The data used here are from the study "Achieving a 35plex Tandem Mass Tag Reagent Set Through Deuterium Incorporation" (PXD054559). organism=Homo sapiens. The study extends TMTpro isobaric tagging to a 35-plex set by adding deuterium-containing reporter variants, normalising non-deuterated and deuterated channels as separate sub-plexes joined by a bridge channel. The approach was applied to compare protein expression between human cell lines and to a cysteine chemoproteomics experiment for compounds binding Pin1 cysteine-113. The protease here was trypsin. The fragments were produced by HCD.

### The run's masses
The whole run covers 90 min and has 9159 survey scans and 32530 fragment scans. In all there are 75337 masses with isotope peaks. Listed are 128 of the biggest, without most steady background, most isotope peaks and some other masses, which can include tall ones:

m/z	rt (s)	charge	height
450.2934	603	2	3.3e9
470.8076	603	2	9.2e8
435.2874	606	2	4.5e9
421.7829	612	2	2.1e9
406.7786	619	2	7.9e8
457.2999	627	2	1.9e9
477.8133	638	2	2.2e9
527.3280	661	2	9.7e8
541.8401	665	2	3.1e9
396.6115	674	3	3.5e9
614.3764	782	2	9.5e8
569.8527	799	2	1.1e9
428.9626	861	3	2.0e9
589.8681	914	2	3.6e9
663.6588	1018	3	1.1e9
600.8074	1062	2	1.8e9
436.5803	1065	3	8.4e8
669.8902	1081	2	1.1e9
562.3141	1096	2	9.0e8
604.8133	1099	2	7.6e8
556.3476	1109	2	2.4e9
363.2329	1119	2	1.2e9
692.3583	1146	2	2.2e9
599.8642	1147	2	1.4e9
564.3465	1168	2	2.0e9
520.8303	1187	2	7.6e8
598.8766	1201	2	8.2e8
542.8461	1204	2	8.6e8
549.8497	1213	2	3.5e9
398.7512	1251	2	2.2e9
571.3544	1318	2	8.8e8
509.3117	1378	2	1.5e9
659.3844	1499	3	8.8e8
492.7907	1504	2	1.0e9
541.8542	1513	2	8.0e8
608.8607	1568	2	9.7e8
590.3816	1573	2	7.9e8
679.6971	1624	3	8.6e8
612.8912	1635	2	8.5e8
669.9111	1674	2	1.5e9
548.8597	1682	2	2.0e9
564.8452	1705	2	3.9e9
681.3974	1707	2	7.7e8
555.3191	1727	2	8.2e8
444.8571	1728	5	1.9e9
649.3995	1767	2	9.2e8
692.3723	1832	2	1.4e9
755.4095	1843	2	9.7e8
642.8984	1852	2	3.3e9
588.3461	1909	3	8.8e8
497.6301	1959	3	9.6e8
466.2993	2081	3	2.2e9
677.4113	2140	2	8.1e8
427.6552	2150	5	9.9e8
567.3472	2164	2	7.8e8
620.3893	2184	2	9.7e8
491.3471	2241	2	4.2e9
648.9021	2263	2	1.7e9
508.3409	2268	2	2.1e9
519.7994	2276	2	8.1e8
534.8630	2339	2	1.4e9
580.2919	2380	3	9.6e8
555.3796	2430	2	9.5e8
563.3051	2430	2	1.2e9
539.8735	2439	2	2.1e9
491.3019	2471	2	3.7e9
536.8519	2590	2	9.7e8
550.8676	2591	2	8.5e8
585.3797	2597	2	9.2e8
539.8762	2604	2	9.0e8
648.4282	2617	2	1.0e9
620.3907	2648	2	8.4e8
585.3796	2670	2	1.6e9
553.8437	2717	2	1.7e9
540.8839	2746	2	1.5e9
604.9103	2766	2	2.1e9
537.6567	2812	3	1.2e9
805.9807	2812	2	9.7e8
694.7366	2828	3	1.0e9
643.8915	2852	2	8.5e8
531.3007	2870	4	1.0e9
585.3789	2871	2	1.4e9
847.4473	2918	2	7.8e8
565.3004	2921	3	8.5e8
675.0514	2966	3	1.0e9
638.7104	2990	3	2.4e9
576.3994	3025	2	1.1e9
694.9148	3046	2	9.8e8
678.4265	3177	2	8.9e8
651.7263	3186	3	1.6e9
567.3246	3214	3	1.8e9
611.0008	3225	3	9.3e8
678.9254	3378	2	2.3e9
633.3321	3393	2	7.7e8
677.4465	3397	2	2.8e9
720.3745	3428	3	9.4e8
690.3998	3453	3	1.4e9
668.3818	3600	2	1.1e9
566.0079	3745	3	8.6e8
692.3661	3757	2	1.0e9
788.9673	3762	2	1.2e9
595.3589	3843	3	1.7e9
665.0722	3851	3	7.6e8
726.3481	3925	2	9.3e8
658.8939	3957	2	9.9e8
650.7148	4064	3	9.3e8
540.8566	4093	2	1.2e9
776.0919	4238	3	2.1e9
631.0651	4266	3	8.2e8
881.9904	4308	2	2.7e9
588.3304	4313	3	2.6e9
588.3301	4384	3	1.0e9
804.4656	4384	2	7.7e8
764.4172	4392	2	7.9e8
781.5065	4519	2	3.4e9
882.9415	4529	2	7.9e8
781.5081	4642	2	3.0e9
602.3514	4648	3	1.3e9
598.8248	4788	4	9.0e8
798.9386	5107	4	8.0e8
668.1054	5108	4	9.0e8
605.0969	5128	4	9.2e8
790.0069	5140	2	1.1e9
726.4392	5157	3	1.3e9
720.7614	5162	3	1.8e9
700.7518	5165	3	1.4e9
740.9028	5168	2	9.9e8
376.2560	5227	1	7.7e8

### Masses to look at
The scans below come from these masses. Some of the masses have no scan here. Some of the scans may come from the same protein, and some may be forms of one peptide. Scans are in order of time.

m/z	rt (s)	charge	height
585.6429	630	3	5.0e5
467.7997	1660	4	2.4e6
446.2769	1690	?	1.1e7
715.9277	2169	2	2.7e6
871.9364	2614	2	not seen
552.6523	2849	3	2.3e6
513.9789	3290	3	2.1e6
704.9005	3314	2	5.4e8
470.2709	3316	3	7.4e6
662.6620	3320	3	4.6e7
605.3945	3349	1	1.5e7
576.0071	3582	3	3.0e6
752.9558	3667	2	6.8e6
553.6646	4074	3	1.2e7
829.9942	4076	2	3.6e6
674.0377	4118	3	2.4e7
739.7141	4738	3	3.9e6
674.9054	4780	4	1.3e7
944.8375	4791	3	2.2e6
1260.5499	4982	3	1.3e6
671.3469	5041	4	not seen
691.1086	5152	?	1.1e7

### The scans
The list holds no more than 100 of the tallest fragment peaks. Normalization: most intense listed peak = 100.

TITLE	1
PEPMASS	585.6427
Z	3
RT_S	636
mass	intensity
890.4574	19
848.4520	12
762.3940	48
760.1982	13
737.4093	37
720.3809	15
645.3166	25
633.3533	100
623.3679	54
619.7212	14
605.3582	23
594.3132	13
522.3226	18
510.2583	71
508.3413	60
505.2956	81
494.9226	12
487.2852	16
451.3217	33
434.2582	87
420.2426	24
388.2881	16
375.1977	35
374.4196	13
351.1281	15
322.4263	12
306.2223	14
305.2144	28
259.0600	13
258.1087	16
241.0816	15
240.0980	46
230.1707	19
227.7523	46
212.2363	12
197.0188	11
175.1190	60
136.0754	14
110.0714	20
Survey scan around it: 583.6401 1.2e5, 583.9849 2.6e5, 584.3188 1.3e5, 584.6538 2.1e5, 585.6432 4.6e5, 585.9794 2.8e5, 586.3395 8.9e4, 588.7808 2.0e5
Putative peptide: (tmtpro)-EAQEQQNDGK(tmtpro)
How sure: 99%
Could also be: n/a
Ions assigned:
mz,ion
451.32,y1 +K(tmtpro)
508.34,y2 +G
623.37,y3 +D
737.41,y4 +N
434.26,b1 +(tmtpro)-E
505.30,b2 +A
633.35,b3 +Q
762.39,b4 +E
890.46,b5 +Q
720.38,y4-NH3
848.45,y5-NH3
487.29,b2-H2O
605.36,a3
240.10,internal QE-H2O
258.11,internal QE
305.21,whole tag

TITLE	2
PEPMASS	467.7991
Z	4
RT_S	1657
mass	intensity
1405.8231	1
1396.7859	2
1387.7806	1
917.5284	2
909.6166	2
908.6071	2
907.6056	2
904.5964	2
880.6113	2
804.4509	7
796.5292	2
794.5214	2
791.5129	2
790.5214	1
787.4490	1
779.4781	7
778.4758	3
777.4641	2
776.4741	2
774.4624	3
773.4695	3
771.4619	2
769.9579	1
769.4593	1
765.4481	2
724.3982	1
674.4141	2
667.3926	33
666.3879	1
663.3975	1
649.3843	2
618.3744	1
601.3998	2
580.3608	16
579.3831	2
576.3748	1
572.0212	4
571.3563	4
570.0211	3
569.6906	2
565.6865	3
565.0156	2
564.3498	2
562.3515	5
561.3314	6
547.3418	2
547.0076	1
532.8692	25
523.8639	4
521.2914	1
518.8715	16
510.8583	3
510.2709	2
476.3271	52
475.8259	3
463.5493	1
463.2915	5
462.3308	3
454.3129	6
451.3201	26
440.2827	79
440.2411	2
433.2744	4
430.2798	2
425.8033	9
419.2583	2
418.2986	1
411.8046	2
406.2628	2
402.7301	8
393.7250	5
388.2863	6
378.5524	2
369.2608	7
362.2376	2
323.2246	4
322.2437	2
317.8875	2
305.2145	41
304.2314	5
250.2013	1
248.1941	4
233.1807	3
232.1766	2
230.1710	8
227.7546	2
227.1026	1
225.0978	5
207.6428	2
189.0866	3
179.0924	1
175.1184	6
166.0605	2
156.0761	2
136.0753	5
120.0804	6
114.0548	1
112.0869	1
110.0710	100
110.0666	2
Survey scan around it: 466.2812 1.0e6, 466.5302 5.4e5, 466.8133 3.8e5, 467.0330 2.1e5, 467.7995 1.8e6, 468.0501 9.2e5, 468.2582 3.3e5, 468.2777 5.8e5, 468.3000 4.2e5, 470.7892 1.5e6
Putative peptide: (tmtpro)-K(tmtpro)LTIHSEK(tmtpro)
How sure: 99%
Could also be: n/a
Ions assigned:
mz,ion
451.32,y1 +K(tmtpro)
580.36,y2 +E
667.39,y3 +S
804.45,y4 +H
402.73,y4^2
917.53,y5 +I
369.26,b1^2 +(tmtpro)-K(tmtpro)
425.80,b2^2 +L
476.33,b3^2 +T
532.87,b4^2 +I
601.40,b5^2 +H
430.28,b6^3 +S
562.35,y2-H2O
649.38,y3-H2O
393.73,y4-H2O^2
523.86,b4-H2O^2
463.29,precursor-H2O^4
225.10,internal HS
110.07,immonium H
305.21,whole tag

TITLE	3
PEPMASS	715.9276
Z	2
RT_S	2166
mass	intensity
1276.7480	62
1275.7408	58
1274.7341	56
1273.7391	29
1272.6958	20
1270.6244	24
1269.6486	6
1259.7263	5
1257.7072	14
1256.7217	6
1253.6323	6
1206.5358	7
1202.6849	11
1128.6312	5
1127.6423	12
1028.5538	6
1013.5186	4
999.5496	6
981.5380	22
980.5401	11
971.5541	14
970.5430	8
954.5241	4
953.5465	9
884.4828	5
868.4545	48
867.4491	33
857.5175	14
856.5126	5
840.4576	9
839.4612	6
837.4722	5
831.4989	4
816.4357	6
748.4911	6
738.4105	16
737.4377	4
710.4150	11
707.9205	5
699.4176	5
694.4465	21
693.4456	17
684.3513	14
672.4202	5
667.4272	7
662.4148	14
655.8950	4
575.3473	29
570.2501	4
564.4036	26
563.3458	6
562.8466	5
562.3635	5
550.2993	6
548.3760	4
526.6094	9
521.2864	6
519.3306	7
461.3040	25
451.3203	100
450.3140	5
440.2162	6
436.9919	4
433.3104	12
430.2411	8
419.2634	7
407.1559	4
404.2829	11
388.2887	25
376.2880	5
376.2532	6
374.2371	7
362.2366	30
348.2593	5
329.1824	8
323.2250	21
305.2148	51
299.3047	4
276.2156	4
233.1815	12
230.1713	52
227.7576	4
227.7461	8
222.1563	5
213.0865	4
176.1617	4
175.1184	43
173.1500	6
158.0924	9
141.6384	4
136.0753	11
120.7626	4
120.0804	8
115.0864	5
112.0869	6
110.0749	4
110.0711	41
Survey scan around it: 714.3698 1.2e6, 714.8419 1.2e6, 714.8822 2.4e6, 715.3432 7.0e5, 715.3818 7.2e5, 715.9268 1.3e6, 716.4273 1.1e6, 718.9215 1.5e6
Putative peptide: (tmtpro)-GVNYEIK(tmtpro)
How sure: 99%
Could also be: n/a
Ions assigned:
mz,ion
451.32,y1 +K(tmtpro)
564.40,y2 +I
693.45,y3 +E
856.51,y4 +Y
362.24,b1 +(tmtpro)-G
461.30,b2 +V
575.35,b3 +N
738.41,b4 +Y
867.45,b5 +E
980.54,b6 +I
433.31,a2
710.42,a4
839.46,a5
407.16,internal NYE
136.08,immonium Y
305.21,whole tag

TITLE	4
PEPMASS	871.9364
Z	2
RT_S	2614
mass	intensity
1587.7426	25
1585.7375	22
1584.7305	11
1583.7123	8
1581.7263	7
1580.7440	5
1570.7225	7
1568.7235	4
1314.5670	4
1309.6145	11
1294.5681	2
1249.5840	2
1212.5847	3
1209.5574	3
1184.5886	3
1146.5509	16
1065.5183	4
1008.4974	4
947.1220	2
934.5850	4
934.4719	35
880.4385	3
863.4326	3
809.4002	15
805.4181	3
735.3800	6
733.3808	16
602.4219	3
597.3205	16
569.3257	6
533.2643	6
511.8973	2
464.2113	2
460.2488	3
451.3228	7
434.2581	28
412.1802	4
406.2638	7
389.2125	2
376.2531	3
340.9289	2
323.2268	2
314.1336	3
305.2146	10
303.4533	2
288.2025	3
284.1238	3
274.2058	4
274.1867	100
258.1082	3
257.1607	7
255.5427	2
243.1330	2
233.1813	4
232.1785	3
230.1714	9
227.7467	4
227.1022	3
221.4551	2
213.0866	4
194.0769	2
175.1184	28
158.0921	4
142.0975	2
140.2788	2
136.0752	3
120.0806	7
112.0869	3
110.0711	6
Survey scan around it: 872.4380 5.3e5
Putative peptide: (tmtpro)-EYPDAQGFAADVR
How sure: 99%
Could also be: n/a
Ions assigned:
mz,ion
175.12,y1 +R
274.19,y2 +V
389.21,y3 +D
460.25,y4 +A
735.38,y7 +GFA
863.43,y8 +Q
934.47,y9 +A
1146.55,y11 +PD
1309.61,y12 +Y
434.26,b1 +(tmtpro)-E
597.32,b2 +Y
809.40,b4 +PD
880.44,b5 +A
1008.50,b6 +Q
1065.52,b7 +G
1212.58,b8 +F
158.09,y1-NH3
257.16,y2-NH3
406.26,a1
569.33,a2
1184.59,a8
213.09,internal PD
258.11,internal AAD
284.12,internal PDA
412.18,internal PDAQ
112.09,immonium R-NH3
120.08,immonium F
136.08,immonium Y
305.21,whole tag

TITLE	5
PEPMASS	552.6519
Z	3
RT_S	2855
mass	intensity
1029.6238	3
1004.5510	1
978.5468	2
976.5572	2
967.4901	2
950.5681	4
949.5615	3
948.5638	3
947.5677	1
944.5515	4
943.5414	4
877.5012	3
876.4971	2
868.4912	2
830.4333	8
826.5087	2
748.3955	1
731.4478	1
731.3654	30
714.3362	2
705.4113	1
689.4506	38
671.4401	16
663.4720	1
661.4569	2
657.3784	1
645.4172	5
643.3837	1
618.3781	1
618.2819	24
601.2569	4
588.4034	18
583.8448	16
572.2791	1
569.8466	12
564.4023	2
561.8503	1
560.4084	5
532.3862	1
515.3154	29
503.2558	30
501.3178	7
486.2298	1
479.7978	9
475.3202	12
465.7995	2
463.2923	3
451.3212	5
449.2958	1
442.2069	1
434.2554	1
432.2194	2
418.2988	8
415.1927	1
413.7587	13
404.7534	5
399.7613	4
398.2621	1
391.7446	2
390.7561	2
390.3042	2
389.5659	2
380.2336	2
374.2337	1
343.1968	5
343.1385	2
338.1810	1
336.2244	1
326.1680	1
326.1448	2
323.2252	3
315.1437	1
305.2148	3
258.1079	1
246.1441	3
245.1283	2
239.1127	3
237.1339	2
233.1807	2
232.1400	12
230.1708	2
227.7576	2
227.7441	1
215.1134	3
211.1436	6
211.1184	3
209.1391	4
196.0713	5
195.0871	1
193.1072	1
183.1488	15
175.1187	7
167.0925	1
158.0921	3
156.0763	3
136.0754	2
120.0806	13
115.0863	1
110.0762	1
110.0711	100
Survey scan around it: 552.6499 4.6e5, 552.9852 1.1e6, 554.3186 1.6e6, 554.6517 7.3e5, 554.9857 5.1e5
Putative peptide: (tmtpro)-LGITHVLN(deam)AAEGR
How sure: 99%
Could also be: n/a
Ions assigned:
mz,ion
175.12,y1 +R
232.14,y2 +G
432.22,y4 +AE
503.26,y5 +A
618.28,y6 +N(deam)
731.37,y7 +L
830.43,y8 +V
967.49,y9 +H
418.30,b1 +(tmtpro)-L
475.32,b2 +G
588.40,b3 +I
689.45,b4 +T
826.51,b5 +H
413.76,b5^2
463.29,b6^2 +V
158.09,y1-NH3
215.11,y2-NH3
415.19,y4-NH3
486.23,y5-NH3
601.26,y6-NH3
714.34,y7-NH3
671.44,b4-H2O
404.75,b5-H2O^2
390.30,a1
560.41,a3
661.46,a4
209.14,internal HV-CO
211.12,internal TH-CO
237.13,internal HV
239.11,internal TH
258.11,internal N(deam)AA
338.18,internal THV
110.07,immonium H
305.21,whole tag

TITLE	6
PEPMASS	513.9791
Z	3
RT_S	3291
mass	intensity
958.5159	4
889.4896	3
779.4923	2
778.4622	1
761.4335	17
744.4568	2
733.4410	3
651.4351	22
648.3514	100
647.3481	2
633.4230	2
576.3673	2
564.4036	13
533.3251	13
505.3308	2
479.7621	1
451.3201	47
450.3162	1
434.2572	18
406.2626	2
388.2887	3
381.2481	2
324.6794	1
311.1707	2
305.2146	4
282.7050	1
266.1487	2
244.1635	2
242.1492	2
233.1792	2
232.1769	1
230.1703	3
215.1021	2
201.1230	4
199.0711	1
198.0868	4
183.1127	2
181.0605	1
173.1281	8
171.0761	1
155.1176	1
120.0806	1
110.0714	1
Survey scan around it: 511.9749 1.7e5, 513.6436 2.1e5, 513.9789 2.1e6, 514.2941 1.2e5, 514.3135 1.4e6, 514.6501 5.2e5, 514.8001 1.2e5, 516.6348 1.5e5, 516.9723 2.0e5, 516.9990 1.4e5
Putative peptide: (tmtpro)-EVDLQSLK(tmtpro)
How sure: 99%
Could also be: n/a
Ions assigned:
mz,ion
451.32,y1 +K(tmtpro)
564.40,y2 +L
282.71,y2^2
651.44,y3 +S
779.49,y4 +Q
434.26,b1 +(tmtpro)-E
533.33,b2 +V
648.35,b3 +D
761.43,b4 +L
889.49,b5 +Q
633.42,y3-H2O
381.25,y4-H2O^2
958.52,b6-H2O
406.26,a1
505.33,a2
733.44,a4
173.13,internal SL-CO
183.11,internal SL-H2O
201.12,internal SL
215.10,internal VD
242.15,internal LQ
305.21,whole tag

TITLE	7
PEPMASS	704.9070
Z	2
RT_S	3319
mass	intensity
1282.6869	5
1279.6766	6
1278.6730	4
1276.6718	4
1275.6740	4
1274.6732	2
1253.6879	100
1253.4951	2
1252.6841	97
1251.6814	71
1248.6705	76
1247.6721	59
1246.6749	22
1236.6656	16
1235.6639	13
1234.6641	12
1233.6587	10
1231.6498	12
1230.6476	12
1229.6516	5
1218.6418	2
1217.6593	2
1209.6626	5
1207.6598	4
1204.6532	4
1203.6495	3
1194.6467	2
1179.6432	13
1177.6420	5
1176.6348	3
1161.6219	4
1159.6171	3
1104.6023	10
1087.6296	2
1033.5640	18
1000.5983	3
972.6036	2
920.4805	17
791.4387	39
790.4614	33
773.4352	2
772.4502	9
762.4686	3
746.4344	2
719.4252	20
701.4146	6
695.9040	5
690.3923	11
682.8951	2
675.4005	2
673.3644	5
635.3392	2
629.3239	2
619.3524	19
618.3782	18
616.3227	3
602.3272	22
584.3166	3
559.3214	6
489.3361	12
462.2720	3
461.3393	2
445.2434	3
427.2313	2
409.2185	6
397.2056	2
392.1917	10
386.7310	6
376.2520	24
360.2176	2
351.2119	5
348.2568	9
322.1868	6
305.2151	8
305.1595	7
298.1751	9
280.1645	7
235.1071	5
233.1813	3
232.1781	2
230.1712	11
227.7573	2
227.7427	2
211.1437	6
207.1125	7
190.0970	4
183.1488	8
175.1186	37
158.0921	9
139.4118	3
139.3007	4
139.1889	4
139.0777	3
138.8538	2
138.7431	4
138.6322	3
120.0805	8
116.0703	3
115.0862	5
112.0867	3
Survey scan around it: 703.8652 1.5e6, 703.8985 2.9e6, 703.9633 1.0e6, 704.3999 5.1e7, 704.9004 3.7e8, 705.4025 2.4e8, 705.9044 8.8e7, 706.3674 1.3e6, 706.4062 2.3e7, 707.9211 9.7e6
Putative peptide: (tmtpro)-AIETAPLSFR
How sure: 99%
Could also be: n/a
Ions assigned:
mz,ion
175.12,y1 +R
322.19,y2 +F
409.22,y3 +S
619.35,y5 +PL
690.39,y6 +A
791.44,y7 +T
920.48,y8 +E
1033.56,y9 +I
376.25,b1 +(tmtpro)-A
489.34,b2 +I
618.38,b3 +E
719.43,b4 +T
790.46,b5 +A
1000.60,b7 +PL
1087.63,b8 +S
158.09,y1-NH3
305.16,y2-NH3
392.19,y3-NH3
602.33,y5-NH3
673.36,y6-NH3
773.44,y7-H2O
701.41,b4-H2O
772.45,b5-H2O
348.26,a1
461.34,a2
762.47,a5
972.60,a7
695.90,precursor-H2O^2
280.16,internal PLS-H2O
298.18,internal PLS
445.24,internal PLSF
112.09,immonium R-NH3
120.08,immonium F
305.22,whole tag

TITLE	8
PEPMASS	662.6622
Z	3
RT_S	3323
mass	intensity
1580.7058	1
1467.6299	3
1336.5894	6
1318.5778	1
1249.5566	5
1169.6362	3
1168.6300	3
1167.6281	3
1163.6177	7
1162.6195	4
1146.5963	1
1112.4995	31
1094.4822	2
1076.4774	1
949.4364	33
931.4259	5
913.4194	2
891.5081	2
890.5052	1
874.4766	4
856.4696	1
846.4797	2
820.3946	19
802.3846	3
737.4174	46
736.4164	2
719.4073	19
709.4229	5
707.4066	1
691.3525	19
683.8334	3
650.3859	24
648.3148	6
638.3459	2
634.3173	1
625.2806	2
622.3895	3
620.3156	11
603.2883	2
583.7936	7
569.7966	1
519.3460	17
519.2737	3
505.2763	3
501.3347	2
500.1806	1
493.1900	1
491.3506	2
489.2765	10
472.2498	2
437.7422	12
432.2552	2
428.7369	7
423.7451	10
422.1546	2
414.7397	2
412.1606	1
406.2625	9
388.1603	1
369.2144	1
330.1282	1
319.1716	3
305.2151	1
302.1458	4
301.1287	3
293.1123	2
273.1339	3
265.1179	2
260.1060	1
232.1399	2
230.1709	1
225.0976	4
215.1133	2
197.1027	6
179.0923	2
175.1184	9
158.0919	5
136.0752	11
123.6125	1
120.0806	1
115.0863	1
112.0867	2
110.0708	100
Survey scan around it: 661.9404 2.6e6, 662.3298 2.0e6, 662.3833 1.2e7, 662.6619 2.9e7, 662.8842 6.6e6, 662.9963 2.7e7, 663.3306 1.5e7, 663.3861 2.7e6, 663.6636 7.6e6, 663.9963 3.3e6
Putative peptide: (tmtpro)-TLMSHYEEAMGLSGR
How sure: 99%
Could also be: n/a
Ions assigned:
mz,ion
175.12,y1 +R
232.14,y2 +G
319.17,y3 +S
432.26,y4 +L
489.28,y5 +G
620.32,y6 +M
691.35,y7 +A
820.39,y8 +E
949.44,y9 +E
1112.50,y10 +Y
1249.56,y11 +H
625.28,y11^2
1336.59,y12 +S
1467.63,y13 +M
1580.71,y14 +L
406.26,b1 +(tmtpro)-T
519.35,b2 +L
650.39,b3 +M
737.42,b4 +S
874.48,b5 +H
437.74,b5^2
519.27,b6^2 +Y
583.79,b7^2 +E
648.31,b8^2 +E
683.83,b9^2 +A
158.09,y1-NH3
215.11,y2-NH3
302.15,y3-NH3
472.25,y5-NH3
603.29,y6-NH3
802.38,y8-H2O
931.43,y9-H2O
1094.48,y10-H2O
1318.58,y12-H2O
501.33,b2-H2O
719.41,b4-H2O
856.47,b5-H2O
428.74,b5-H2O^2
491.35,a2
622.39,a3
709.42,a4
846.48,a5
197.10,internal SH-CO
225.10,internal SH
260.11,internal AMG
265.12,internal YE-CO
273.13,internal HY-CO
293.11,internal YE
301.13,internal HY
330.13,internal EEA
388.16,internal SHY
422.15,internal YEE
493.19,internal YEEA
110.07,immonium H
112.09,immonium R-NH3
136.08,immonium Y
305.22,whole tag

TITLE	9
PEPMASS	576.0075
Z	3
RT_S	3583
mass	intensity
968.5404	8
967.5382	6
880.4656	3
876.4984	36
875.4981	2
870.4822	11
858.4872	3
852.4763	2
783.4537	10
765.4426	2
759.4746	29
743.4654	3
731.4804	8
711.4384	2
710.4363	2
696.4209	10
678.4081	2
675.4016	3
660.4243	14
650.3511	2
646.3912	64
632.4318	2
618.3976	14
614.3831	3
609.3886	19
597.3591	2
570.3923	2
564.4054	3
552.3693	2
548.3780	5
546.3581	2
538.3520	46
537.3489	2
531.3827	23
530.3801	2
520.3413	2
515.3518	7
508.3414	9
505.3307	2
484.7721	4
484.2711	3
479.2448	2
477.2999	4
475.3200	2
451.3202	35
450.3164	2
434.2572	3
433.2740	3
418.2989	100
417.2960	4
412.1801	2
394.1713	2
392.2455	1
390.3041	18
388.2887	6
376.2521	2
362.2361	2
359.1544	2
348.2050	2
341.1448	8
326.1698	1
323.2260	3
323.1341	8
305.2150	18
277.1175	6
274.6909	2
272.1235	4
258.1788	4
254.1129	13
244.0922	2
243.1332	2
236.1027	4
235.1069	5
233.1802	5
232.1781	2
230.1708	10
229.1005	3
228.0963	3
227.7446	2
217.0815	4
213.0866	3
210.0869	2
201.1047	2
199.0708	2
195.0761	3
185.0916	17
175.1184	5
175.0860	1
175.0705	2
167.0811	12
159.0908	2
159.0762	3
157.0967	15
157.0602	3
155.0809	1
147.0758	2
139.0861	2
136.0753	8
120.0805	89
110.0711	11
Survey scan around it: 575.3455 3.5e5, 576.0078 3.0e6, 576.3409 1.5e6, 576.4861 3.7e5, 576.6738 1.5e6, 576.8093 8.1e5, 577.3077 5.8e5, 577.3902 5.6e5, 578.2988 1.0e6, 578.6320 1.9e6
Putative peptide: (tmtpro)-LPMIPSSSASK(tmtpro)
How sure: 99%
Could also be: n/a
Ions assigned:
mz,ion
451.32,y1 +K(tmtpro)
538.35,y2 +S
609.39,y3 +A
696.42,y4 +S
783.45,y5 +S
870.48,y6 +S
967.54,y7 +P
484.27,y7^2
418.30,b1 +(tmtpro)-L
515.35,b2 +P
646.39,b3 +M
759.47,b4 +I
520.34,y2-H2O
678.41,y4-H2O
765.44,y5-H2O
852.48,y6-H2O
390.30,a1
618.40,a3
731.48,a4
147.08,internal SS-CO
157.06,internal SS-H2O
157.10,internal PS-CO
159.08,internal SA
167.08,internal PS-H2O
175.07,internal SS
185.09,internal PS
201.10,internal PM-CO
229.10,internal PM
254.11,internal PSS-H2O
272.12,internal PSS
359.15,internal PSSS
305.22,whole tag
484.77,y7^2 isotope

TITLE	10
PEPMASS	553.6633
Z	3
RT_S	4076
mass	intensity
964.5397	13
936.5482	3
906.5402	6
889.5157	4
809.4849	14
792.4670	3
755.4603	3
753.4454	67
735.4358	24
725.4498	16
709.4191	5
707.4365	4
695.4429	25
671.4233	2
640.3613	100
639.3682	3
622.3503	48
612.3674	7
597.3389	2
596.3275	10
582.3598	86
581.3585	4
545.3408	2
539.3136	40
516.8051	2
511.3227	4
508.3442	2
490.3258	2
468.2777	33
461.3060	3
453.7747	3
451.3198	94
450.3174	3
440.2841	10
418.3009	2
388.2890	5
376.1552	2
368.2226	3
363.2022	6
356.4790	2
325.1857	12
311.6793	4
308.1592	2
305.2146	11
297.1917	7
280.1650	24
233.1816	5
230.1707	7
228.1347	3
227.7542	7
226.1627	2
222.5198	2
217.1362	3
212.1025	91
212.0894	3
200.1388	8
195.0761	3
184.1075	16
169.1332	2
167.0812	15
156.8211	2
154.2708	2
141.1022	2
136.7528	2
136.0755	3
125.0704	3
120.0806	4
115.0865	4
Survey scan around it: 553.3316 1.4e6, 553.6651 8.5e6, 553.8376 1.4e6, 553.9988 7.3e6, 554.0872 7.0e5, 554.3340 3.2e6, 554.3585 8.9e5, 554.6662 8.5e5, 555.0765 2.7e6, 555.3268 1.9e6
Putative peptide: (tmtpro)-YATLPNIMK(tmtpro)
How sure: 99%
Could also be: n/a
Ions assigned:
mz,ion
451.32,y1 +K(tmtpro)
226.16,y1^2
582.36,y2 +M
695.44,y3 +I
809.48,y4 +N
906.54,y5 +P
453.77,y5^2
468.28,b1 +(tmtpro)-Y
539.31,b2 +A
640.36,b3 +T
753.45,b4 +L
964.54,b6 +PN
792.47,y4-NH3
889.52,y5-NH3
622.35,b3-H2O
735.44,b4-H2O
440.28,a1
511.32,a2
612.37,a3
725.45,a4
936.55,a6
184.11,internal PN-CO
200.14,internal NI-CO
212.10,internal PN
228.13,internal NI
325.19,internal LPN
136.08,immonium Y
305.21,whole tag

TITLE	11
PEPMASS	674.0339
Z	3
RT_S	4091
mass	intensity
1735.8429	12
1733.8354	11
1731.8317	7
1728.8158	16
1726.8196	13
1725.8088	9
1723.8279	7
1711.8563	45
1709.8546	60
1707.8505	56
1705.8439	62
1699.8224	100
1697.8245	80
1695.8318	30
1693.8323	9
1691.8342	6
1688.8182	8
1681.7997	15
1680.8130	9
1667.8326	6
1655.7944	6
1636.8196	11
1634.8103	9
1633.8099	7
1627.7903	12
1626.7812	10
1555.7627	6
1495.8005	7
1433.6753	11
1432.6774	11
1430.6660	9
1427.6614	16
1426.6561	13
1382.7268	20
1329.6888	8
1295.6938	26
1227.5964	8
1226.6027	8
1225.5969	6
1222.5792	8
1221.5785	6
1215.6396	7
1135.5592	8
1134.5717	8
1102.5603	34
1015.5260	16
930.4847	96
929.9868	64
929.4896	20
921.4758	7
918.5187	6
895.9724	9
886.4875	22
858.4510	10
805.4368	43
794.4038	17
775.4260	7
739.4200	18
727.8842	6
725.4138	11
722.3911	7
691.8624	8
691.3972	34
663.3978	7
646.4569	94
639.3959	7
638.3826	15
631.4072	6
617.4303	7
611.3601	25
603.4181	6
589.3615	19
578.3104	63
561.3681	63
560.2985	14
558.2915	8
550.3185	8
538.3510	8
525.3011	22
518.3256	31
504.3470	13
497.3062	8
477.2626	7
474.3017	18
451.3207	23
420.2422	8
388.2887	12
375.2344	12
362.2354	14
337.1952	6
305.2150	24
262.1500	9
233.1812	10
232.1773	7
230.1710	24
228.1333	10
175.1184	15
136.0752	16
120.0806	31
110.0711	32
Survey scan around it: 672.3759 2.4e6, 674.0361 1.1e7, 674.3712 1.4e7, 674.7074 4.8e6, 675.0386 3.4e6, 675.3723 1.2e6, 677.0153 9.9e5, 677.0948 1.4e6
Putative peptide: (tmtpro)-DGTINLSEFQHVISR
How sure: 99%
Could also be: n/a
Ions assigned:
mz,ion
175.12,y1 +R
262.15,y2 +S
375.23,y3 +I
474.30,y4 +V
611.36,y5 +H
739.42,y6 +Q
886.49,y7 +F
1015.53,y8 +E
1102.56,y9 +S
1215.64,y10 +L
1329.69,y11 +N
420.24,b1 +(tmtpro)-D
477.26,b2 +G
578.31,b3 +T
691.40,b4 +I
805.44,b5 +N
918.52,b6 +L
722.39,y6-NH3
560.30,b3-H2O
550.32,a3
663.40,a4
110.07,immonium H
120.08,immonium F
305.22,whole tag

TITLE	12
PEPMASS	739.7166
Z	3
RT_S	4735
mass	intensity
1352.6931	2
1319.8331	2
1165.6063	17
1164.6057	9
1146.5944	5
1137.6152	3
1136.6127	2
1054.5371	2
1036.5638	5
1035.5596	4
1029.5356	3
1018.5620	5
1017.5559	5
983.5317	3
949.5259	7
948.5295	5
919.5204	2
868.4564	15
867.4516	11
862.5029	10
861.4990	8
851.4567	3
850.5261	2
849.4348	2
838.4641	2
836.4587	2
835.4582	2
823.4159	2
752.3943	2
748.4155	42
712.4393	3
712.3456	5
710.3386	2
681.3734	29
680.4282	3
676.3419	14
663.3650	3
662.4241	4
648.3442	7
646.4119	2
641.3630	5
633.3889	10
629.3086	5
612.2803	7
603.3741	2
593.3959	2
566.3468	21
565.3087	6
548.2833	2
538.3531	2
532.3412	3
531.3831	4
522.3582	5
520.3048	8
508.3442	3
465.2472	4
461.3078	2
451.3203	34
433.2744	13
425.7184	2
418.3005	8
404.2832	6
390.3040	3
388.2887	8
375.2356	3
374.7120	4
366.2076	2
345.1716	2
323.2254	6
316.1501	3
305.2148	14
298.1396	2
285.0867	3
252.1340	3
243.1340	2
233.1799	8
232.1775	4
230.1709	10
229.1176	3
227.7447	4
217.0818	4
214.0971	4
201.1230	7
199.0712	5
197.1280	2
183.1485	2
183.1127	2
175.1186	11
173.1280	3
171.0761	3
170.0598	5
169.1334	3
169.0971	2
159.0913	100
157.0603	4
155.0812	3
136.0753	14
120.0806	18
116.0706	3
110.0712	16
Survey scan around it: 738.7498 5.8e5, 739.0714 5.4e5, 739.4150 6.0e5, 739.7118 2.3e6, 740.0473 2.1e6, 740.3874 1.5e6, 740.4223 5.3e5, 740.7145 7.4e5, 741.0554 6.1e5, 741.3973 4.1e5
Putative peptide: (tmtpro)-QSLDLSSEWWDDK(tmtpro)
How sure: 99%
Could also be: n/a
Ions assigned:
mz,ion
451.32,y1 +K(tmtpro)
566.35,y2 +D
681.37,y3 +D
867.45,y4 +W
433.27,b1 +(tmtpro)-Q
520.30,b2 +S
633.39,b3 +L
748.42,b4 +D
861.50,b5 +L
948.53,b6 +S
1035.56,b7 +S
1164.61,b8 +E
663.37,y3-H2O
425.72,y4-NH3^2
1017.56,b7-H2O
1146.59,b8-H2O
1136.61,a8
173.13,internal SL-CO
183.11,internal SL-H2O
199.07,internal SE-H2O
201.12,internal SL
217.08,internal SE
229.12,internal LD
298.14,internal SLD-H2O
316.15,internal SLD
159.09,immonium W
305.21,whole tag
1018.56,b7-H2O isotope
1137.62,a8 isotope

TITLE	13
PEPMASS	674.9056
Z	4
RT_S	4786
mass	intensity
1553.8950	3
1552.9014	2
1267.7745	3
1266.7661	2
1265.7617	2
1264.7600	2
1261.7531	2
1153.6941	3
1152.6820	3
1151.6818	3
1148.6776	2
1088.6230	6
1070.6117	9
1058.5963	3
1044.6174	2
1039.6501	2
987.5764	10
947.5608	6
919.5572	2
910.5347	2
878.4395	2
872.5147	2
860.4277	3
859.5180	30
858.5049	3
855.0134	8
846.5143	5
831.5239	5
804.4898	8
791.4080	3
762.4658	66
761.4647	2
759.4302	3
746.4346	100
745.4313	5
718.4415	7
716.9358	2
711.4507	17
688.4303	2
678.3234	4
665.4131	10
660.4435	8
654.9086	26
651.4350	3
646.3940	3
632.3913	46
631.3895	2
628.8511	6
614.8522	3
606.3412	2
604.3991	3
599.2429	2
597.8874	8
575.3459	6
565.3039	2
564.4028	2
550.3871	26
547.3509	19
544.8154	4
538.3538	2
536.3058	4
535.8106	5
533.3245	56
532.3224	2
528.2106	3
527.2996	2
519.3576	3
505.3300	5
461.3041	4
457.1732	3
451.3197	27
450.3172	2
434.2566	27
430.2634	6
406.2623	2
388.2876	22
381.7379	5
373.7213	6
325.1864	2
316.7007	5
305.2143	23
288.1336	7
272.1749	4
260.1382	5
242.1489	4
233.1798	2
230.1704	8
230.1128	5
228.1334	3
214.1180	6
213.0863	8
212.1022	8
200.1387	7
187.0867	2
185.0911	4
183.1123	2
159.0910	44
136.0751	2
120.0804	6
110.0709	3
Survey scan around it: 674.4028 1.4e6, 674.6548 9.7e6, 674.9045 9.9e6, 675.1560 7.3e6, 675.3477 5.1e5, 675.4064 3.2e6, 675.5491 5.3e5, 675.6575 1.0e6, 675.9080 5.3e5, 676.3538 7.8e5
Putative peptide: (tmtpro)-EVVNIQTWINK(tmtpro)PDVK(tmtpro) with an M+1 precursor
How sure: 99%
Could also be: n/a
Ions assigned:
mz,ion
451.32,y1 +K(tmtpro)
550.39,y2 +V
665.41,y3 +D
762.47,y4 +P
381.74,y4^2
597.89,y5^2 +K(tmtpro)
654.91,y6^2 +N
711.45,y7^2 +I
804.49,y8^2 +W
855.01,y9^2 +T
434.26,b1 +(tmtpro)-E
533.32,b2 +V
632.39,b3 +V
746.43,b4 +N
859.52,b5 +I
987.58,b6 +Q
1088.62,b7 +T
646.39,y6-NH3^2
910.53,y10-NH3^2
1070.61,b7-H2O
406.26,a1
505.33,a2
604.40,a3
718.44,a4
831.52,a5
185.09,internal PD-CO
200.14,internal NI-CO
212.10,internal QT-H2O
213.09,internal PD
214.12,internal VN
228.13,internal NI
230.11,internal QT
242.15,internal IQ
260.14,internal TW-CO
288.13,internal TW
519.36,internal NK(tmtpro)-CO
547.35,internal NK(tmtpro)
759.43,internal NK(tmtpro)PD
846.51,internal WINK(tmtpro)
159.09,immonium W
305.21,whole tag

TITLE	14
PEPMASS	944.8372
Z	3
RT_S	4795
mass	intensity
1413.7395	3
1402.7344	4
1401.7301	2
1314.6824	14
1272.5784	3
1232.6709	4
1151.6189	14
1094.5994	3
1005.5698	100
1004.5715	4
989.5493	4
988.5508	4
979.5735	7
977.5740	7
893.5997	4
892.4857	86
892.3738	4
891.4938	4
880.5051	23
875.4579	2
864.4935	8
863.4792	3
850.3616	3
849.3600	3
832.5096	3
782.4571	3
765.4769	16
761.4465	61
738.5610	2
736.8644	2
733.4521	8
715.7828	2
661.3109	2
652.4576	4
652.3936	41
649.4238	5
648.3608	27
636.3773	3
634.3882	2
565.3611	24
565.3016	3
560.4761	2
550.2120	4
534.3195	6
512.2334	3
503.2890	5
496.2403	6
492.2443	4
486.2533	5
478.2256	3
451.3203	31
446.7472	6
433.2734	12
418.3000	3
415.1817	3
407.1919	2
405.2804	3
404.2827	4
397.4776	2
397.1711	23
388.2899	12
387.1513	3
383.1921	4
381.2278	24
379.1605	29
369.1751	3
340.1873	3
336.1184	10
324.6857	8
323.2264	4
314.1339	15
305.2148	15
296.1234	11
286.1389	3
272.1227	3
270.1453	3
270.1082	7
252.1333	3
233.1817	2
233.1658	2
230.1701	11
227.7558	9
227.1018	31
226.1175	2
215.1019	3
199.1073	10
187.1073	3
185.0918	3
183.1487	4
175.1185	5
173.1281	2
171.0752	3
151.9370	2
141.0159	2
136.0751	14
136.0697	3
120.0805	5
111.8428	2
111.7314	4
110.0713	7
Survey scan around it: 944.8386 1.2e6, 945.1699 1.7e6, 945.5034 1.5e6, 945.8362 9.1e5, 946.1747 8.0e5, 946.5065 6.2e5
Putative peptide: (tmtpro)-QTNLMLPESTVYGDVDLSNK(tmtpro)
How sure: 99%
Could also be: n/a
Ions assigned:
mz,ion
451.32,y1 +K(tmtpro)
565.36,y2 +N
652.39,y3 +S
765.48,y4 +L
880.51,y5 +D
979.57,y6 +V
1094.60,y7 +D
1151.62,y8 +G
1314.68,y9 +Y
1413.74,y10 +V
433.27,b1 +(tmtpro)-Q
534.32,b2 +T
648.36,b3 +N
761.45,b4 +L
892.49,b5 +M
1005.57,b6 +L
634.39,y3-H2O
863.48,y5-NH3
875.46,b5-NH3
988.55,b6-NH3
1401.73,b10-H2O
405.28,a1
733.45,a4
864.49,a5
977.57,a6
187.11,internal DV-CO
199.11,internal PE-CO
215.10,internal DV
227.10,internal PE
272.12,internal GDV
296.12,internal PES-H2O
314.13,internal PES
336.12,internal YGD
340.19,internal LPE
387.15,internal GDVD
415.18,internal PEST
136.08,immonium Y
305.21,whole tag
989.55,b6-NH3 isotope
1402.73,b10-H2O isotope

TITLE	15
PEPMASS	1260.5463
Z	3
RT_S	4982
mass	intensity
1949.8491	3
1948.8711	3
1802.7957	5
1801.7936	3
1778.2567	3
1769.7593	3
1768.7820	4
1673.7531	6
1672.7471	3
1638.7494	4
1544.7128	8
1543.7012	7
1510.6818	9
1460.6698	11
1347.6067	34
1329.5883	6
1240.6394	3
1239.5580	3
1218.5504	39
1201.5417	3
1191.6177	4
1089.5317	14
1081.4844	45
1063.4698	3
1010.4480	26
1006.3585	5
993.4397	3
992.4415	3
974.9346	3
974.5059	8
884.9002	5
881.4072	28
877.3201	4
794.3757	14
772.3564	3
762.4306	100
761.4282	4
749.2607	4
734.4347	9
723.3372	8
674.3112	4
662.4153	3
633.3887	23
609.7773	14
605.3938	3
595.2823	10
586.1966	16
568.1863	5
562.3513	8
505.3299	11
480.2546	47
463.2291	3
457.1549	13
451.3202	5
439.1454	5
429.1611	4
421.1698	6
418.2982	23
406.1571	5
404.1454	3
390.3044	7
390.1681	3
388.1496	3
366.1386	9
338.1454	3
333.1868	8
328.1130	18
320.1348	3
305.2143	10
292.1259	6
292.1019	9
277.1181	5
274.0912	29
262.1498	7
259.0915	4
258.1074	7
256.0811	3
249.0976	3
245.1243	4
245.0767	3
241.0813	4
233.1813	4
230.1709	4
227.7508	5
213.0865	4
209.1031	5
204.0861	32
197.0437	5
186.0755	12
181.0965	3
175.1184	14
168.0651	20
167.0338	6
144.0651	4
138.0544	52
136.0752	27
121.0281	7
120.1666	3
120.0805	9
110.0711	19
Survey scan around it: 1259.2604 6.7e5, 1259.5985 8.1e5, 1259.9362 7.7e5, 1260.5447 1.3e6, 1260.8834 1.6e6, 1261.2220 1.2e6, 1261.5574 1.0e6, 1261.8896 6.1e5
Putative peptide: (tmtpro)-LSGAEPDDEEYQEFEEM(ox)LEHAESAQDFASR
How sure: 90%
Could also be: n/a
Ions assigned:
mz,ion
175.12,y1 +R
262.15,y2 +S
333.19,y3 +A
480.25,y4 +F
595.28,y5 +D
723.34,y6 +Q
794.38,y7 +A
881.41,y8 +S
1010.45,y9 +E
1081.48,y10 +A
1218.55,y11 +H
609.78,y11^2
1460.67,y13 +LE
418.30,b1 +(tmtpro)-L
505.33,b2 +S
562.35,b3 +G
633.39,b4 +A
762.43,b5 +E
974.51,b7 +PD
1089.53,b8 +D
1347.61,b10 +EE
1510.68,b11 +Y
1638.75,b12 +Q
245.12,y2-NH3
463.23,y4-NH3
992.44,y9-H2O
1063.47,y10-H2O
1543.70,y14-CH4SO
1672.75,y15-CH4SO
1801.79,y16-CH4SO
1948.87,y17-CH4SO
390.30,a1
605.39,a4
734.43,a5
209.10,internal HA
213.09,internal PD
241.08,internal EE-H2O
245.08,internal DE
258.11,internal QE
259.09,internal EE
277.12,internal EF
292.13,internal YQ
320.13,internal EHA-H2O
328.11,internal PDD
338.15,internal EHA
388.15,internal EFE-H2O
390.17,internal EM(ox)L
406.16,internal EFE
421.17,internal EYQ
457.15,internal EPDD
586.20,internal PDDEE
749.26,internal PDDEEY
110.07,immonium H
120.08,immonium F
136.08,immonium Y
305.21,whole tag
993.44,y9-H2O isotope
1544.71,y14-CH4SO isotope
1802.80,y16-CH4SO isotope

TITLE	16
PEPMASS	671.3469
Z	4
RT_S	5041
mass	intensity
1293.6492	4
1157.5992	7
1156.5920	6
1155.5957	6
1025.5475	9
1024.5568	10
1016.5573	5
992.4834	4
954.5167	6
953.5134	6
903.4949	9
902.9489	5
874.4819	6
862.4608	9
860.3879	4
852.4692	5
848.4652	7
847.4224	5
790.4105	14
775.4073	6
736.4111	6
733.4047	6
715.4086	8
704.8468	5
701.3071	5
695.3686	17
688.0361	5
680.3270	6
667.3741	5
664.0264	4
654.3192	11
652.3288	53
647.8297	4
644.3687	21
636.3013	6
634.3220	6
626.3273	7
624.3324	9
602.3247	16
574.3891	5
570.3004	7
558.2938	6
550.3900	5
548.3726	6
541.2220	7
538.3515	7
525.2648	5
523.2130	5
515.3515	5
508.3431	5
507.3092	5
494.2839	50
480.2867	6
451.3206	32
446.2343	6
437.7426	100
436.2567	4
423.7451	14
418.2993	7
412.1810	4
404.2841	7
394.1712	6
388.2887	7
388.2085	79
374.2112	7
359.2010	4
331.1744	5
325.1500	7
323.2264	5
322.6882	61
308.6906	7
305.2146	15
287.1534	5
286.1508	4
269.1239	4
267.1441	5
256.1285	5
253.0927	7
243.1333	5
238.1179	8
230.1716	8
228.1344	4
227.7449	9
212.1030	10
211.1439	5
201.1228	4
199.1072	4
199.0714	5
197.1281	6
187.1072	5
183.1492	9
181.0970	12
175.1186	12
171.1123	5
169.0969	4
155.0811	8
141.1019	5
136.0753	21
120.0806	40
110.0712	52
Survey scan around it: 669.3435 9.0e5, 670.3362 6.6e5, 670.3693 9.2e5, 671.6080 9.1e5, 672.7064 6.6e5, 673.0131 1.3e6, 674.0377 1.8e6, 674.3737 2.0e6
Putative peptide: (tmtpro)-MSEPLQSVVDHMATHLGVSPSR
How sure: 99%
Could also be: n/a
Ions assigned:
mz,ion
175.12,y1 +R
359.20,y3 +PS
446.23,y4 +S
602.32,y6 +GV
715.41,y7 +L
852.47,y8 +H
953.51,y9 +T
1024.56,y10 +A
1155.60,y11 +M
436.26,b1 +(tmtpro)-M
652.33,b3 +SE
862.46,b5 +PL
634.32,b3-H2O
624.33,a3
110.07,immonium H
305.21,whole tag
954.52,y9 isotope
1156.59,y11 isotope
1157.60,y11 2nd isotope

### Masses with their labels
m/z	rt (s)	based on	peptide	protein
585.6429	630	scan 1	(tmtpro)-EAQEQQNDGK(tmtpro)	ROBO1
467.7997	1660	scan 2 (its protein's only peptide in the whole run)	(tmtpro)-K(tmtpro)LTIHSEK(tmtpro)	BORA (rests on one peptide)
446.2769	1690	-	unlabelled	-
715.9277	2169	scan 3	(tmtpro)-GVNYEIK(tmtpro)	ROBO1
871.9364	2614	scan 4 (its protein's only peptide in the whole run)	(tmtpro)-EYPDAQGFAADVR	BRD3 (rests on one peptide)
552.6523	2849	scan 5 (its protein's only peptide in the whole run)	(tmtpro)-LGITHVLN(deam)AAEGR	DUSP3 (rests on one peptide)
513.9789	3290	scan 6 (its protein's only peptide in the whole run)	(tmtpro)-EVDLQSLK(tmtpro)	KANSL1 (rests on one peptide)
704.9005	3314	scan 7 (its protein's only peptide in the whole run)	(tmtpro)-AIETAPLSFR	CENPP (rests on one peptide)
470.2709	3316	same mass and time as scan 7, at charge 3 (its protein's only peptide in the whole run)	(tmtpro)-AIETAPLSFR	CENPP (rests on one peptide)
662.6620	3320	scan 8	(tmtpro)-TLMSHYEEAMGLSGR	NFATC2IP
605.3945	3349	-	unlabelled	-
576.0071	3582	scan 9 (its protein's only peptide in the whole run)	(tmtpro)-LPMIPSSSASK(tmtpro)	NSD3 (rests on one peptide)
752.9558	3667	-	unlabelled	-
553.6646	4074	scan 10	(tmtpro)-YATLPNIMK(tmtpro)	ETFB
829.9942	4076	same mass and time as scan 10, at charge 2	(tmtpro)-YATLPNIMK(tmtpro)	ETFB
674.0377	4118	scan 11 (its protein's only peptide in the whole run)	(tmtpro)-DGTINLSEFQHVISR	CIB1 (rests on one peptide)
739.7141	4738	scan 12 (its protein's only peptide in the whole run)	(tmtpro)-QSLDLSSEWWDDK(tmtpro)	BRMS1 (rests on one peptide)
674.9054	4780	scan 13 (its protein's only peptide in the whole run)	(tmtpro)-EVVNIQTWINK(tmtpro)PDVK(tmtpro) with an M+1 precursor	TBC1D23 (rests on one peptide)
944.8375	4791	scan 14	(tmtpro)-QTNLMLPESTVYGDVDLSNK(tmtpro)	ROBO1
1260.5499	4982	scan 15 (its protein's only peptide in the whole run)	(tmtpro)-LSGAEPDDEEYQEFEEM(ox)LEHAESAQDFASR	VMP1 (rests on one peptide)
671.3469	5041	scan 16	(tmtpro)-MSEPLQSVVDHMATHLGVSPSR	NFATC2IP
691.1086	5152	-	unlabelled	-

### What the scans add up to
- Scans 1, 3 and 14: 3 peptides of Roundabout homolog 1 (ROBO1, Q9Y6N7). These scans cover residues 744-750, 1027-1046 and 1552-1561 of its 1651 residues.
- Scans 8 and 16: 2 peptides of NFATC2-interacting protein (NFATC2IP, Q8NCF5). These scans cover residues 282-303 and 373-387 of its 419 residues.